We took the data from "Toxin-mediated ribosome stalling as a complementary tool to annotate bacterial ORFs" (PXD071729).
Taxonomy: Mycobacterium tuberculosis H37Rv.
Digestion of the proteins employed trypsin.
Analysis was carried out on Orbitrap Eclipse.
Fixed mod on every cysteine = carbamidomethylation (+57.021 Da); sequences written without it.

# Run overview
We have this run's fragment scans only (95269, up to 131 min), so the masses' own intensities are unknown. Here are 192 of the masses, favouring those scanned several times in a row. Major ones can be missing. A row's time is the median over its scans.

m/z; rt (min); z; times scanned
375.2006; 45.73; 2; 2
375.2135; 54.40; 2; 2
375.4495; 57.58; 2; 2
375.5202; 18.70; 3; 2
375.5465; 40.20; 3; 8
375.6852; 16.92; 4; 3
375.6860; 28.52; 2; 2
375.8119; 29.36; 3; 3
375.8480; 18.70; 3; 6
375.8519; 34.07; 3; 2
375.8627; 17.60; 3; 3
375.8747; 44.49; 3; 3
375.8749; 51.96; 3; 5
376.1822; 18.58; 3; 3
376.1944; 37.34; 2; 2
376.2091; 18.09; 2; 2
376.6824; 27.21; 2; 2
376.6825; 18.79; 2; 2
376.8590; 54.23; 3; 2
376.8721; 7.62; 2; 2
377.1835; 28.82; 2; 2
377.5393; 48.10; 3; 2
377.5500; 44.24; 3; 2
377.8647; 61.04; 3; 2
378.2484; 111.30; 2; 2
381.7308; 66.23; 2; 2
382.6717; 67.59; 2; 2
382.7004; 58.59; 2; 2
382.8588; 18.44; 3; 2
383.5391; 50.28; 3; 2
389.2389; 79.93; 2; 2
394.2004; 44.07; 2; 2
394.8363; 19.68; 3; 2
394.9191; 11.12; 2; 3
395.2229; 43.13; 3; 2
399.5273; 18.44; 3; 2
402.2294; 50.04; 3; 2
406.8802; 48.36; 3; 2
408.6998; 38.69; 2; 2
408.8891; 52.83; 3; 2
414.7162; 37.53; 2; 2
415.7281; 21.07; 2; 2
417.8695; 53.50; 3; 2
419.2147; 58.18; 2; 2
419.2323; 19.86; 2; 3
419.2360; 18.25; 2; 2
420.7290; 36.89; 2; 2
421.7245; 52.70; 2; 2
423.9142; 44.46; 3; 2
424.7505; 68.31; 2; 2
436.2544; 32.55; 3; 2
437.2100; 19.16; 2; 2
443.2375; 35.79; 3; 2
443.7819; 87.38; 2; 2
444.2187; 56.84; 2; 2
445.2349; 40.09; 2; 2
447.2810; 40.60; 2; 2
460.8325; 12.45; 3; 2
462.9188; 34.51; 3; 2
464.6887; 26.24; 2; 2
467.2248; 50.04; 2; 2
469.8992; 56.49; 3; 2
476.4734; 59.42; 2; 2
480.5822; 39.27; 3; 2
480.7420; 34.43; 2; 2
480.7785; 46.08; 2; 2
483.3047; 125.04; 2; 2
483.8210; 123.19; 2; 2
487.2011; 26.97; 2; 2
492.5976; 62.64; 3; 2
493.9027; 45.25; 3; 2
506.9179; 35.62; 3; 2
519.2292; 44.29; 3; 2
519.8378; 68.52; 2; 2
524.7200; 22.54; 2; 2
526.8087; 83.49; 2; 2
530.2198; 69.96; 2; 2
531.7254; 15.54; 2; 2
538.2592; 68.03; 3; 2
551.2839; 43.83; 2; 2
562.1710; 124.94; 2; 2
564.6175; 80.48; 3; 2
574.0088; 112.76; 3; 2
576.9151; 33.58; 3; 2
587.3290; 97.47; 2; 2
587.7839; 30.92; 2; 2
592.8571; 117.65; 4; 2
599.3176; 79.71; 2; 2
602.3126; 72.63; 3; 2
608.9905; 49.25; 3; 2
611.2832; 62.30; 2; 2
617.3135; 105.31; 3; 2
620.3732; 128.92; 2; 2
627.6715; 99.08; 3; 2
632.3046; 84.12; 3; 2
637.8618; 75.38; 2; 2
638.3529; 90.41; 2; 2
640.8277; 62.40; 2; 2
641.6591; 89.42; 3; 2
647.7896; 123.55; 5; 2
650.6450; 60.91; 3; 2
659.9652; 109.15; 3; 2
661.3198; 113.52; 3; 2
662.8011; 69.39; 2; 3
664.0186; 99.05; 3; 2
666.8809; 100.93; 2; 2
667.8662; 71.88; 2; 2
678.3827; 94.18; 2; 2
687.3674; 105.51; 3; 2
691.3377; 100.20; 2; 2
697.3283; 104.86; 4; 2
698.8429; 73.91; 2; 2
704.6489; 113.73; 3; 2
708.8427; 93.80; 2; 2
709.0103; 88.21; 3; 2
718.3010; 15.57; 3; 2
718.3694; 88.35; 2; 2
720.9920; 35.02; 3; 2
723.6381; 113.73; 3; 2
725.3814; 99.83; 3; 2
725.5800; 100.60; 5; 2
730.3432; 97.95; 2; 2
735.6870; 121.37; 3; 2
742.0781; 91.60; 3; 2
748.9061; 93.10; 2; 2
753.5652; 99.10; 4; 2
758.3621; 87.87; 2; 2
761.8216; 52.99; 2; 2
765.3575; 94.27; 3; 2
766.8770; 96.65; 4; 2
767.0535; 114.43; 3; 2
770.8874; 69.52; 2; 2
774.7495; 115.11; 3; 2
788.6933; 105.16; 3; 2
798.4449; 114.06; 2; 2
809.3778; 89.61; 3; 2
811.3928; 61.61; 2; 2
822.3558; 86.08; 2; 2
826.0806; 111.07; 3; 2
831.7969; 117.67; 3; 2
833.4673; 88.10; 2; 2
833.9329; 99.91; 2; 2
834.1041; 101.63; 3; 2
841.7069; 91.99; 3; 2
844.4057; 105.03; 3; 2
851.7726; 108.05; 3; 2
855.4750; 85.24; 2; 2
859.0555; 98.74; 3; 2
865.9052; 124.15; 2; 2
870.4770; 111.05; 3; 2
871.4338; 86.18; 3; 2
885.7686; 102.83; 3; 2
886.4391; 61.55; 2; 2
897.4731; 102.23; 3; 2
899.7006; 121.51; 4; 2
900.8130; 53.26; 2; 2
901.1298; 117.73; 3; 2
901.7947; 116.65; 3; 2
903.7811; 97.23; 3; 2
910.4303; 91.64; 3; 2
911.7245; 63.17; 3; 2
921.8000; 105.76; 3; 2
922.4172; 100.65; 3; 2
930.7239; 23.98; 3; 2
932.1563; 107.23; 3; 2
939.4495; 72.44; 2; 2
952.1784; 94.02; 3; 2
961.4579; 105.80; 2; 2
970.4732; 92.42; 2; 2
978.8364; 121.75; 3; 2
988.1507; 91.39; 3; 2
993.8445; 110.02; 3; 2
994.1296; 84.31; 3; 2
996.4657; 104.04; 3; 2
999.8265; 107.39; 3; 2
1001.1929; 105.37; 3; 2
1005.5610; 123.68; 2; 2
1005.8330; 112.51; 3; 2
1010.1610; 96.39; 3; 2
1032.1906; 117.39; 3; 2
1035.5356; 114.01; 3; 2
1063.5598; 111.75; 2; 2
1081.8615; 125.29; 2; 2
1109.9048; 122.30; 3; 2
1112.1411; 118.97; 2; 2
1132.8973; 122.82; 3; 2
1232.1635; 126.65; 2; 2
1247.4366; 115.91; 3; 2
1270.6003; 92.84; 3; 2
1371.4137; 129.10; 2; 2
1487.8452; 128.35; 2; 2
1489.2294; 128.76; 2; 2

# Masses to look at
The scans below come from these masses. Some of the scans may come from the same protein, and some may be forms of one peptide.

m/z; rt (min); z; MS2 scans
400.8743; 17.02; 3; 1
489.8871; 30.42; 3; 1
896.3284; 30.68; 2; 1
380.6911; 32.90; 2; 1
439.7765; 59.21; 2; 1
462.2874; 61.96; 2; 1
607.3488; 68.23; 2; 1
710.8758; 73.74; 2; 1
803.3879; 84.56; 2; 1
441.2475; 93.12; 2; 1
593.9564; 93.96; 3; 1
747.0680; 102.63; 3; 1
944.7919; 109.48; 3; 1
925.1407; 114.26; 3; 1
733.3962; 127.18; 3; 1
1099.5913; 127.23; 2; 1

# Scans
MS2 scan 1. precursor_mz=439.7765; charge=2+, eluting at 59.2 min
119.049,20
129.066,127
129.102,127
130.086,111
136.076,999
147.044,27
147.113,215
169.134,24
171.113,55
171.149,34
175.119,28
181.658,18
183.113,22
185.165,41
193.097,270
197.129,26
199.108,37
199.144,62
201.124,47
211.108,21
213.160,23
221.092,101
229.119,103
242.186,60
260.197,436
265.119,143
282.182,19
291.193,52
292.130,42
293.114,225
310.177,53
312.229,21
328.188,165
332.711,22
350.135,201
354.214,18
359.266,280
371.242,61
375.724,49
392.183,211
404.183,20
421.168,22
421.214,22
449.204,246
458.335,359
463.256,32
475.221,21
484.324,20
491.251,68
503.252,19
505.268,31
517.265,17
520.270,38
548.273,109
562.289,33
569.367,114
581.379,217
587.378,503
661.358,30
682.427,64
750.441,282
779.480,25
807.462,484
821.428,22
Fragment annotation: 175.119 y1 +R, 371.242 y3 +PV, 484.324 y4 +L, 581.379 y5 +P, 291.193 y5^2, 682.427 y6 +T, 779.480 y7 +P, 197.129 b2 +VP, 354.214 y3-NH3, 332.711 y6-H2O^2, 169.134 a2
Candidate peptides:
- VPTPLPVR (strong, 90%)
Protein: Putative amidase AmiB2 (amiB2, P9WQ97)
Probably mixed in: AGYEVVLK [z=2] - 129.066 b2, 147.113 y1, 260.197 y2, 292.130 b3, 359.266 y3, 458.335 y4, 587.378 y5, 750.441 y6, 807.462 y7

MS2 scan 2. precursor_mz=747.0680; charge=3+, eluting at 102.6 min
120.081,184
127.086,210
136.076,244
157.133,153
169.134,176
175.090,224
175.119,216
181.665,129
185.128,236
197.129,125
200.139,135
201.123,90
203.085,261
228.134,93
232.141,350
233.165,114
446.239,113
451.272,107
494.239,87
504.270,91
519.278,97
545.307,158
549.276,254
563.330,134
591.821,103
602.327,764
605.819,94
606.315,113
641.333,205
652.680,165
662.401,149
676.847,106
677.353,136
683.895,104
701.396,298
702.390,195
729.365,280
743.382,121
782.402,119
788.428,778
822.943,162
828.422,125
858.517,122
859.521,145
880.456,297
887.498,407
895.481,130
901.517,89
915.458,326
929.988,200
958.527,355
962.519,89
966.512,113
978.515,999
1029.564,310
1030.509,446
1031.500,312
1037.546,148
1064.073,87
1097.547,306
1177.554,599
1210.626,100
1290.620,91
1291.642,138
Fragment annotation: 175.119 y1 +R, 232.141 y2 +G, 446.239 y4 +VD, 545.307 y5 +V, 602.327 y6 +G, 701.396 y7 +V, 788.428 y8 +S, 887.498 y9 +V, 958.527 y10 +A, 1029.564 y11 +A, 962.519 y19^2, 201.123 b2 +LS, 1097.547 b10, 549.276 b10^2, 1210.626 b11 +I, 605.819 b11^2, 641.333 b12^2 +A, 676.847 b13^2 +A, 606.315 b11^2 13C, 677.353 b13^2 13C
Candidate peptides:
- LSDPRPLSCAIAAVSVGVVDGR (very strong, 99%)
Protein: Ribonuclease PH (rph, P9WGZ7)

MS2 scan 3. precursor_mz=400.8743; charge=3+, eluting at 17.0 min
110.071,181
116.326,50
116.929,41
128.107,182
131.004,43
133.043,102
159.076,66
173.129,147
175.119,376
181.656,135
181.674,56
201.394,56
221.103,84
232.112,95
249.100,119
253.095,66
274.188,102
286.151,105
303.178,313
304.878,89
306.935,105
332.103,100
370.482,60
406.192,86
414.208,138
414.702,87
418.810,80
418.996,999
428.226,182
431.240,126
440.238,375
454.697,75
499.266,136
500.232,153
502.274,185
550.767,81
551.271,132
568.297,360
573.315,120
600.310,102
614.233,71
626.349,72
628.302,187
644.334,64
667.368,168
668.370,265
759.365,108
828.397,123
Fragment annotation: 175.119 y1 +R, 303.178 y2 +Q, 431.240 y3 +Q, 502.274 y4 +A, 573.315 y5 +A, 428.226 b4, 499.266 b5 +A, 628.302 b6 +E, 286.151 y2-NH3, 414.208 y3-NH3, 600.310 a6
Candidate peptides:
- ARAEAEAAQQR (very strong, 99%)
Protein: Putative amidase AmiB2 (amiB2, P9WQ97)

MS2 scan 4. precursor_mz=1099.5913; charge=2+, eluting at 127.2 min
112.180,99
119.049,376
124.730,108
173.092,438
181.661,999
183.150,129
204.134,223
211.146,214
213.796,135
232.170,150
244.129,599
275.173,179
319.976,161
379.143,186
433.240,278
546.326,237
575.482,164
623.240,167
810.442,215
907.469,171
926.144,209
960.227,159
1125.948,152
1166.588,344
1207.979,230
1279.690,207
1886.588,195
Fragment annotation: 204.134 y2 +GK, 275.173 y3 +A, 433.240 y5 +SA, 546.326 y6 +L, 810.442 y8 +TY, 1279.690 y13, 173.092 b2 +TA, 244.129 b3 +A
Candidate peptides:
- TAAITGAYVALADAVTYLSAAGK (strong, 90%)
Protein: Ribonuclease PH (rph, P9WGZ7)

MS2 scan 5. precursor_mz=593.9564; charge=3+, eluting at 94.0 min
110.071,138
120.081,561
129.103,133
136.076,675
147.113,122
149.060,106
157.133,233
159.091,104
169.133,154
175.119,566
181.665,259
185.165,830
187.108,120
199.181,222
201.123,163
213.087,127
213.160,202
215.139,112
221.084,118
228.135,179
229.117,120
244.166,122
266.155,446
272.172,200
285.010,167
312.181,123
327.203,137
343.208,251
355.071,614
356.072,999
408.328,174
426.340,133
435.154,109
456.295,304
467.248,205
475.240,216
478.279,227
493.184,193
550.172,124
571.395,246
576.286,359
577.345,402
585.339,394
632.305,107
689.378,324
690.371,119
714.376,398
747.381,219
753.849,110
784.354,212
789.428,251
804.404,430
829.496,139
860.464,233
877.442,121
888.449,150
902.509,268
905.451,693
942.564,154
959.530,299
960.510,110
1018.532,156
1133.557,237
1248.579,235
Fragment annotation: 175.119 y1 +R, 312.181 y2 +H, 475.240 y3 +Y, 576.286 y4 +T, 689.378 y5 +I, 804.404 y6 +D, 905.451 y7 +T, 1018.532 y8 +L, 1133.557 y9 +D, 1248.579 y10 +D, 784.354 y13^2 +DGF, 213.160 b2 +LV, 185.165 a2, 435.154 DGFD internal, 110.071 imm H, 120.081 imm F, 136.076 imm Y
Candidate peptides:
- LVDGFDDLTDITYHR (very strong, 99%)
Protein: 1,4-dihydroxy-2-naphthoyl-CoA synthase (menB, P9WNP5)

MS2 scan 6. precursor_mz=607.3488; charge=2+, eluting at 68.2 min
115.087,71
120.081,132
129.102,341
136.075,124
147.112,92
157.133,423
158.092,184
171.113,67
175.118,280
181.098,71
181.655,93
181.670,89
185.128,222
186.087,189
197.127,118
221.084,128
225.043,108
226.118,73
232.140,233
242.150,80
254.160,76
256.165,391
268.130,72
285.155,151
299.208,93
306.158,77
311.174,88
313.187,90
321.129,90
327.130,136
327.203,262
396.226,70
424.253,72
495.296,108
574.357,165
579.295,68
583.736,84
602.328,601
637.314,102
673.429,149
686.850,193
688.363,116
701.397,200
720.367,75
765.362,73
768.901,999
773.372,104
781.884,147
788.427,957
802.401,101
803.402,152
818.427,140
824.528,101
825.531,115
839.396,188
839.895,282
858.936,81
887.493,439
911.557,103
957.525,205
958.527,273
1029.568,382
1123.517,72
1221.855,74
Relative to scan 2, the neutral mass is about 1025.50 Da lighter. The peaks in common include scan 2's y1, y2, y6, y7, y8, y9, y10 and y11. Shifted by that mass: scan 2's b11 to 185.128 (b2 here).
Fragment annotation: 175.118 y1 +R, 232.140 y2 +G, 602.328 y6, 701.397 y7 +V, 788.427 y8 +S, 887.493 y9 +V, 958.527 y10 +A, 1029.568 y11 +A, 185.128 b2 +AI, 256.165 b3 +A, 327.203 b4 +A, 158.092 y1-NH3, 495.296 b6-H2O, 157.133 a2, 299.208 a4, 171.113 AV internal, 242.150 AAV internal
Candidate peptides:
- AIAAVSVGVVDGR (very strong, 99%)
Protein: Ribonuclease PH (rph, P9WGZ7)

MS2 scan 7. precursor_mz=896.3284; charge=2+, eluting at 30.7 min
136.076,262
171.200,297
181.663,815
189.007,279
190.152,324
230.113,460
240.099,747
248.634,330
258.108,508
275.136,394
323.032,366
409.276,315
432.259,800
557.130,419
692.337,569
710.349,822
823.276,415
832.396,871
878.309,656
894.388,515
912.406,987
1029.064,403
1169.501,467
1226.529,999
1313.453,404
Fragment annotation: -
Candidate peptides: not identified

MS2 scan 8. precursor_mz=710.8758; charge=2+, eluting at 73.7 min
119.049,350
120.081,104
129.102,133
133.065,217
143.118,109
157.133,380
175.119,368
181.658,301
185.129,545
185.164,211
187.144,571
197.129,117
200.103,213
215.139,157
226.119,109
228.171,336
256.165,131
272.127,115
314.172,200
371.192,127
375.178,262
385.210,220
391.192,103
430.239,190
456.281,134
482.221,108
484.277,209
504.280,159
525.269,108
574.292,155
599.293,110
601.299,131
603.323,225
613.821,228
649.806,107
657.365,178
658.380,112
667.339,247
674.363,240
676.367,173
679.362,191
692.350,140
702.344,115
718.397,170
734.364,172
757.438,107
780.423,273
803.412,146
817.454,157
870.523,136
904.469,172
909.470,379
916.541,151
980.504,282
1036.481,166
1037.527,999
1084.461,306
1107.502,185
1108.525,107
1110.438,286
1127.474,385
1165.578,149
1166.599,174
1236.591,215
Fragment annotation: 175.119 y1 +R, 391.192 y3 +TD, 504.280 y4 +L, 667.339 y5 +Y, 780.423 y6 +L, 909.470 y7 +E, 980.504 y8 +A, 1037.527 y9 +G, 1165.578 y10 +Q, 185.129 b2 +LA, 256.165 b3 +A, 574.292 y10-H2O^2, 157.133 a2, 228.171 a3, 314.172 AEL internal, 371.192 GAEL internal
Candidate peptides:
- LAAQGAELYLTDR (very strong, 99%)
Protein: Probable short chain alcohol dehydrogenase/reductase (Rv3057c, I6YB11)

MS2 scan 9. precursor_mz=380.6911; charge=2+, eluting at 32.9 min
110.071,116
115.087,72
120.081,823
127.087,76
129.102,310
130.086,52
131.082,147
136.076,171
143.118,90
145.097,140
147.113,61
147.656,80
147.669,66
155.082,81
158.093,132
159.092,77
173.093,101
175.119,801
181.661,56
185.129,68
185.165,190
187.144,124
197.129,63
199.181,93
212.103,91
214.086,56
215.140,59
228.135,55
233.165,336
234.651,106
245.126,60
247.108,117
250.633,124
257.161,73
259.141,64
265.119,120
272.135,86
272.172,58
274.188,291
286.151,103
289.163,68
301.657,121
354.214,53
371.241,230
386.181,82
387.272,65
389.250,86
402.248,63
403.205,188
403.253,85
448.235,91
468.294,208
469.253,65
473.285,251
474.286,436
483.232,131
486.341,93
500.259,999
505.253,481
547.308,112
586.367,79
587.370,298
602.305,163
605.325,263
Fragment annotation: 175.119 y1 +R, 448.235 y3 +WS, 505.253 y4 +G, 602.305 y5 +P, 301.657 y5^2, 158.093 y1-NH3, 245.126 y2-NH3, 131.082 a2, 228.135 a3, 159.092 imm W
Candidate peptides:
- SAPGWSR (strong, 95%)
Protein: Probable succinyl-CoA:3-ketoacid coenzyme A transferase subunit B (scoB, P9WPW3)

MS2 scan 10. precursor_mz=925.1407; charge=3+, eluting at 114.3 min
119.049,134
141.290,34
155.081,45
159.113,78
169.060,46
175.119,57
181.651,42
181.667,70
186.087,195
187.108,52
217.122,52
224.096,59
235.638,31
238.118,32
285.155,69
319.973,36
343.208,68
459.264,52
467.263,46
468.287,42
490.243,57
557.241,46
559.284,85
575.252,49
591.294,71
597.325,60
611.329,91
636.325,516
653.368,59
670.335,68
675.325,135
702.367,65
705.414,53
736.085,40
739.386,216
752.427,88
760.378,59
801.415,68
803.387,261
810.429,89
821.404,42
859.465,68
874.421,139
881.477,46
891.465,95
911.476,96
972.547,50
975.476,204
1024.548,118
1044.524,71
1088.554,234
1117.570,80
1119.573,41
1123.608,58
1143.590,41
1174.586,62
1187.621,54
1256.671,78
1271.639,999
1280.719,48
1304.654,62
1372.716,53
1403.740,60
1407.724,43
Fragment annotation: 175.119 y1 +R, 459.264 y5, 705.414 y7 +FV, 891.465 y9 +GE, 1117.570 y11 +PE, 559.284 y11^2, 1174.586 y12 +G, 1271.639 y13 +P, 636.325 y13^2, 187.108 b2 +SV, 575.252 b6, 801.415 b8 +LL, 557.241 b6-H2O, 670.335 b7-H2O, 159.113 a2
Candidate peptides:
- SVMDAALLLDATTTVPGPEGEFVAAAAR (strong, 90%)
Protein: Putative amidase AmiB2 (amiB2, P9WQ97)
Probably mixed in: ANVPASLVEYVIM(ox)GQVLTAGAGQM(ox)PAR [z=3] - 186.087 b2, 285.155 b3, 343.208 y3, 490.243 y4, 675.325 y6, 752.427 b8, 803.387 y8, 874.421 y9, 881.477 b9, 1088.554 y11, 1187.621 y12

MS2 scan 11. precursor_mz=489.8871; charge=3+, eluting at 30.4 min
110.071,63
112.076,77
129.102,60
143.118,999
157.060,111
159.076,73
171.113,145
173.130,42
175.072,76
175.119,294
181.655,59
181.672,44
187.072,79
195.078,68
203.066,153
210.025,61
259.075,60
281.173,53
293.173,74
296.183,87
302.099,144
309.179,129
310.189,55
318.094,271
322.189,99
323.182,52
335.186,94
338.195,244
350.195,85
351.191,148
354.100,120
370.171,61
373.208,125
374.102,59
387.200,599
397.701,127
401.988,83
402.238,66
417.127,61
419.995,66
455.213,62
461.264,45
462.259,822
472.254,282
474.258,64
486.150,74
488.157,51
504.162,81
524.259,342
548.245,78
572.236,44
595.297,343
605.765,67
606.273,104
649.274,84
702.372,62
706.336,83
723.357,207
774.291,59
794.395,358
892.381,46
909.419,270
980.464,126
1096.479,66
Fragment annotation: 175.119 y1 +R, 387.200 y3 +PD, 524.259 y4 +H, 595.297 y5 +A, 723.357 y6 +Q, 794.395 y7 +A, 397.701 y7^2, 909.419 y8 +D, 455.213 y8^2, 980.464 y9 +A, 548.245 y10^2 +D, 605.765 y11^2 +D, 649.274 y12^2 +S, 171.113 b2 +GI, 370.171 y3-NH3, 706.336 y6-NH3, 143.118 a2, 159.076 DA-CO internal, 175.072 SD-CO internal, 187.072 DA internal, 203.066 SD internal, 302.099 DDA internal, 318.094 SDD internal, 417.127 DDAD internal, 110.071 imm H
Candidate peptides:
- GISDDADAQAHPDR (very strong, 99%)
Protein: Putative amidase AmiB2 (amiB2, P9WQ97)

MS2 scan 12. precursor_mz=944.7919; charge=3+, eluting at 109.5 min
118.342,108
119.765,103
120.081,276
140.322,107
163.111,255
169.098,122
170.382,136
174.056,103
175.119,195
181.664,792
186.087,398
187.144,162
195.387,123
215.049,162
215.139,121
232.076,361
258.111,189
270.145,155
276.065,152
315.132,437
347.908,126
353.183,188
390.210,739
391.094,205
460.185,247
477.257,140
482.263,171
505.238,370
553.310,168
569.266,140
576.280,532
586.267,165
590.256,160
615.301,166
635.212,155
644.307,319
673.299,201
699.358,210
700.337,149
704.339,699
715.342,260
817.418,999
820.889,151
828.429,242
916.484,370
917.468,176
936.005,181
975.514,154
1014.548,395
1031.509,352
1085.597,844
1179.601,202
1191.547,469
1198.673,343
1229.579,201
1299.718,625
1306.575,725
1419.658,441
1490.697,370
Fragment annotation: 175.119 y1 +R, 390.210 y4 +GGT, 505.238 y5 +D, 576.280 y6 +A, 704.339 y7 +Q, 817.418 y8 +L, 916.484 y9 +V, 1031.509 y10 +D, 1191.547 y11 +C, 1306.575 y12 +D, 1419.658 y13 +I, 1490.697 y14 +A, 232.076 b2 +AC, 460.185 b4 +ID, 644.307 b6 +LA, 715.342 b7 +A, 828.429 b8 +L, 1229.579 b12, 187.144 TI-CO internal, 215.139 TI internal, 276.065 DC internal, 315.132 QAD internal, 391.094 DCD internal
Candidate peptides:
- ACIDLAALGENTIAIDCDVLQADGGTR (very strong, 99%)
Protein: Ribonuclease PH (rph, P9WGZ7)

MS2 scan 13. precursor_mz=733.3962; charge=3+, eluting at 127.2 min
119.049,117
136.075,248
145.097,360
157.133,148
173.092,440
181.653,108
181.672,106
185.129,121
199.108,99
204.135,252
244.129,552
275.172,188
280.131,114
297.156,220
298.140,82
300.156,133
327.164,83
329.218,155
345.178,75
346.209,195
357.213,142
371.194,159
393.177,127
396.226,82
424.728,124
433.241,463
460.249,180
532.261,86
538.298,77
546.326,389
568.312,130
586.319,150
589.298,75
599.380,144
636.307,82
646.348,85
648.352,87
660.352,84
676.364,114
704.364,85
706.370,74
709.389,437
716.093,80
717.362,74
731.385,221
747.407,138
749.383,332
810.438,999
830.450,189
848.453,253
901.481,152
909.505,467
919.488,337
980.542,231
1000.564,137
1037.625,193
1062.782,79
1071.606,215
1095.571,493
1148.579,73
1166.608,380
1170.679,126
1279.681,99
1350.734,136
The same neutral mass as scan 4, at another charge and at about the same time. Shared peaks include scan 4's b2, b3, y2, y3, y5, y6, y8 and y13.
Fragment annotation: 204.135 y2 +GK, 275.172 y3 +A, 346.209 y4 +A, 433.241 y5 +S, 546.326 y6 +L, 709.389 y7 +Y, 810.438 y8 +T, 909.505 y9 +V, 980.542 y10 +A, 1095.571 y11 +D, 1166.608 y12 +A, 1279.681 y13 +L, 1350.734 y14 +A, 173.092 b2 +TA, 244.129 b3 +A, 357.213 b4 +I, 586.319 b7 +TGA, 749.383 b8 +Y, 848.453 b9 +V, 919.488 b10 +A, 568.312 b7-H2O, 901.481 b10-H2O, 145.097 a2, 329.218 a4, 157.133 AI-CO internal, 185.129 AI internal, 300.156 LAD internal, 371.194 ALAD internal, 393.177 TGAY internal, 136.075 imm Y
Candidate peptides:
- TAAITGAYVALADAVTYLSAAGK (very strong, 99%)
Protein: Ribonuclease PH (rph, P9WGZ7)

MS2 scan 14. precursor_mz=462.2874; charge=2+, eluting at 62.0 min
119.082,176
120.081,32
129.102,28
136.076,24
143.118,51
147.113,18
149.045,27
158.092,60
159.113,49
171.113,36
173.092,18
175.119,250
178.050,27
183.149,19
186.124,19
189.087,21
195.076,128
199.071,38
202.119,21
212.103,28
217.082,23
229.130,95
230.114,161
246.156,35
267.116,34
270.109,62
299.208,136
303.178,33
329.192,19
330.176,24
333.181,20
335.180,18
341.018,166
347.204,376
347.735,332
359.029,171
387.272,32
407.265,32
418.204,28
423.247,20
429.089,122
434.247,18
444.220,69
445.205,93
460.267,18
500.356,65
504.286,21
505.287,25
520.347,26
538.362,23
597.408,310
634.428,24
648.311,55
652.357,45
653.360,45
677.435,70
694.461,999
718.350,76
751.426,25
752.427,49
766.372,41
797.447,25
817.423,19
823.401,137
Fragment annotation: 175.119 y1 +R, 387.272 y3 +VL, 500.356 y4 +L, 597.408 y5 +P, 299.208 y5^2, 694.461 y6 +P, 347.735 y6^2, 230.114 b2 +TQ, 158.092 y1-NH3, 677.435 y6-NH3, 212.103 b2-H2O, 202.119 a2, 407.265 PPLV internal, 520.347 PPLVL internal
Candidate peptides:
- TQPPLVLR (very strong, 99%)
Protein: Probable succinyl-CoA:3-ketoacid coenzyme A transferase subunit B (scoB, P9WPW3)
Probably mixed in: VGFRLEDS [z=2] - 460.267 b4, 766.372 y6, 817.423 b7, 823.401 y7

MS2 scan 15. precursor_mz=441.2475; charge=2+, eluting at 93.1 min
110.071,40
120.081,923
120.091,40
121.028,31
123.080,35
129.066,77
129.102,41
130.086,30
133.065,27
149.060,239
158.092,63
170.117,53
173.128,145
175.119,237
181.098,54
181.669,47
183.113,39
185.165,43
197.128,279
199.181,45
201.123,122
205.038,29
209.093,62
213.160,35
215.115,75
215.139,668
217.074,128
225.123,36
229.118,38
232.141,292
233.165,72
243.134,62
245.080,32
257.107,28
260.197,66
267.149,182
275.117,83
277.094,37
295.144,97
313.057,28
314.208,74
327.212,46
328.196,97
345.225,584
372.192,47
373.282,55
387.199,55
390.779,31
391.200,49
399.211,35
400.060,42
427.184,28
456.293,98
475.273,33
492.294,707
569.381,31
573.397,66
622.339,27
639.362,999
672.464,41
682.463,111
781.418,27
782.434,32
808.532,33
Fragment annotation: 175.119 y1 +R, 232.141 y2 +G, 345.225 y3 +L, 492.294 y4 +F, 639.362 y5 +F, 243.134 b2 +EI, 158.092 y1-NH3, 215.115 y2-NH3, 327.212 y3-H2O, 328.196 y3-NH3, 622.339 y5-NH3, 225.123 b2-H2O, 372.192 b3-H2O, 215.139 a2, 267.149 FF-CO internal, 295.144 FF internal, 120.081 imm F
Candidate peptides:
- EIFFLGR (very strong, 99%)
Protein: 1,4-dihydroxy-2-naphthoyl-CoA synthase (menB, P9WNP5)

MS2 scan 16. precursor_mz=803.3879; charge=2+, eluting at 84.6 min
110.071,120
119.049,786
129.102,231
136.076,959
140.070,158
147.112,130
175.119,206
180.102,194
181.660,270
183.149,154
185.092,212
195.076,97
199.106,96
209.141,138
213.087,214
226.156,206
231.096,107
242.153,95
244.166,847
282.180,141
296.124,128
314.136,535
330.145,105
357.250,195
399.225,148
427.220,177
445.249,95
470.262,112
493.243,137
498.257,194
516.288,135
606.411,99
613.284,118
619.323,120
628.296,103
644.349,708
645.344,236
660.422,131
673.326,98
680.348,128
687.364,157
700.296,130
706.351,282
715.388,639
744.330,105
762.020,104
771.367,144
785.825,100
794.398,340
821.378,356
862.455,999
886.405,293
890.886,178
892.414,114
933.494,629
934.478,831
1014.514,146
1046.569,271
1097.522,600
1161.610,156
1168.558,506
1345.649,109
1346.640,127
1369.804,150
Fragment annotation: 175.119 y1 +R, 445.249 y4 +AQA, 516.288 y5 +A, 644.349 y7 +GA, 715.388 y8 +A, 862.455 y9 +F, 933.494 y10 +A, 1046.569 y11 +L, 1161.610 y12 +D, 680.348 y14^2 +PT, 744.330 b7, 794.398 parent-H2O^2, 296.124 DPT-H2O internal, 314.136 DPT internal, 427.220 PTDL internal, 498.257 PTDLA internal
Candidate peptides:
- MDPTDLAFAGAAAQAR (very strong, 99%)
Protein: Putative amidase AmiB2 (amiB2, P9WQ97)

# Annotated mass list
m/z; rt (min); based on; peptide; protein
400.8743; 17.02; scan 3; ARAEAEAAQQR; amiB2
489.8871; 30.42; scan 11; GISDDADAQAHPDR; amiB2
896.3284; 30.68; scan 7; unknown; -
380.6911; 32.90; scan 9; SAPGWSR; scoB
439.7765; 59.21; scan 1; VPTPLPVR; amiB2
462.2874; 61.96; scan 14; TQPPLVLR; scoB
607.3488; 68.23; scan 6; AIAAVSVGVVDGR; rph
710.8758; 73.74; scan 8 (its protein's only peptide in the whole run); LAAQGAELYLTDR; Probable short chain alcohol dehydrogenase/reductase (I6YB11) (rests on one peptide)
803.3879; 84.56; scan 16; MDPTDLAFAGAAAQAR; amiB2
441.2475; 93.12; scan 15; EIFFLGR; menB
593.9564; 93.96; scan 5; LVDGFDDLTDITYHR; menB
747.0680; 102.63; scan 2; LSDPRPLSCAIAAVSVGVVDGR; rph
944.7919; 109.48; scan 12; ACIDLAALGENTIAIDCDVLQADGGTR; rph
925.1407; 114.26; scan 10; SVMDAALLLDATTTVPGPEGEFVAAAAR; amiB2
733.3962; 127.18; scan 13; TAAITGAYVALADAVTYLSAAGK; rph
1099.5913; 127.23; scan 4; TAAITGAYVALADAVTYLSAAGK; rph

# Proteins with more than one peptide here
- Scans 1, 3, 10, 11 and 16: 5 peptides of Putative amidase AmiB2 (amiB2, P9WQ97). These scans cover residues 1-16, 54-64, 220-247, 260-267 and 312-325 of its 462 residues.
- Scans 2, 4, 6, 12 and 13: 4 peptides of Ribonuclease PH (rph, P9WGZ7). These scans cover residues 102-173 of its 259 residues.
- Scans 5 and 15: 2 peptides of 1,4-dihydroxy-2-naphthoyl-CoA synthase (menB, P9WNP5). These scans cover residues 27-41 and 211-217 of its 314 residues.
- Scans 9 and 14: 2 peptides of Probable succinyl-CoA:3-ketoacid coenzyme A transferase subunit B (scoB, P9WPW3). These scans cover residues 2-8 and 206-213 of its 218 residues.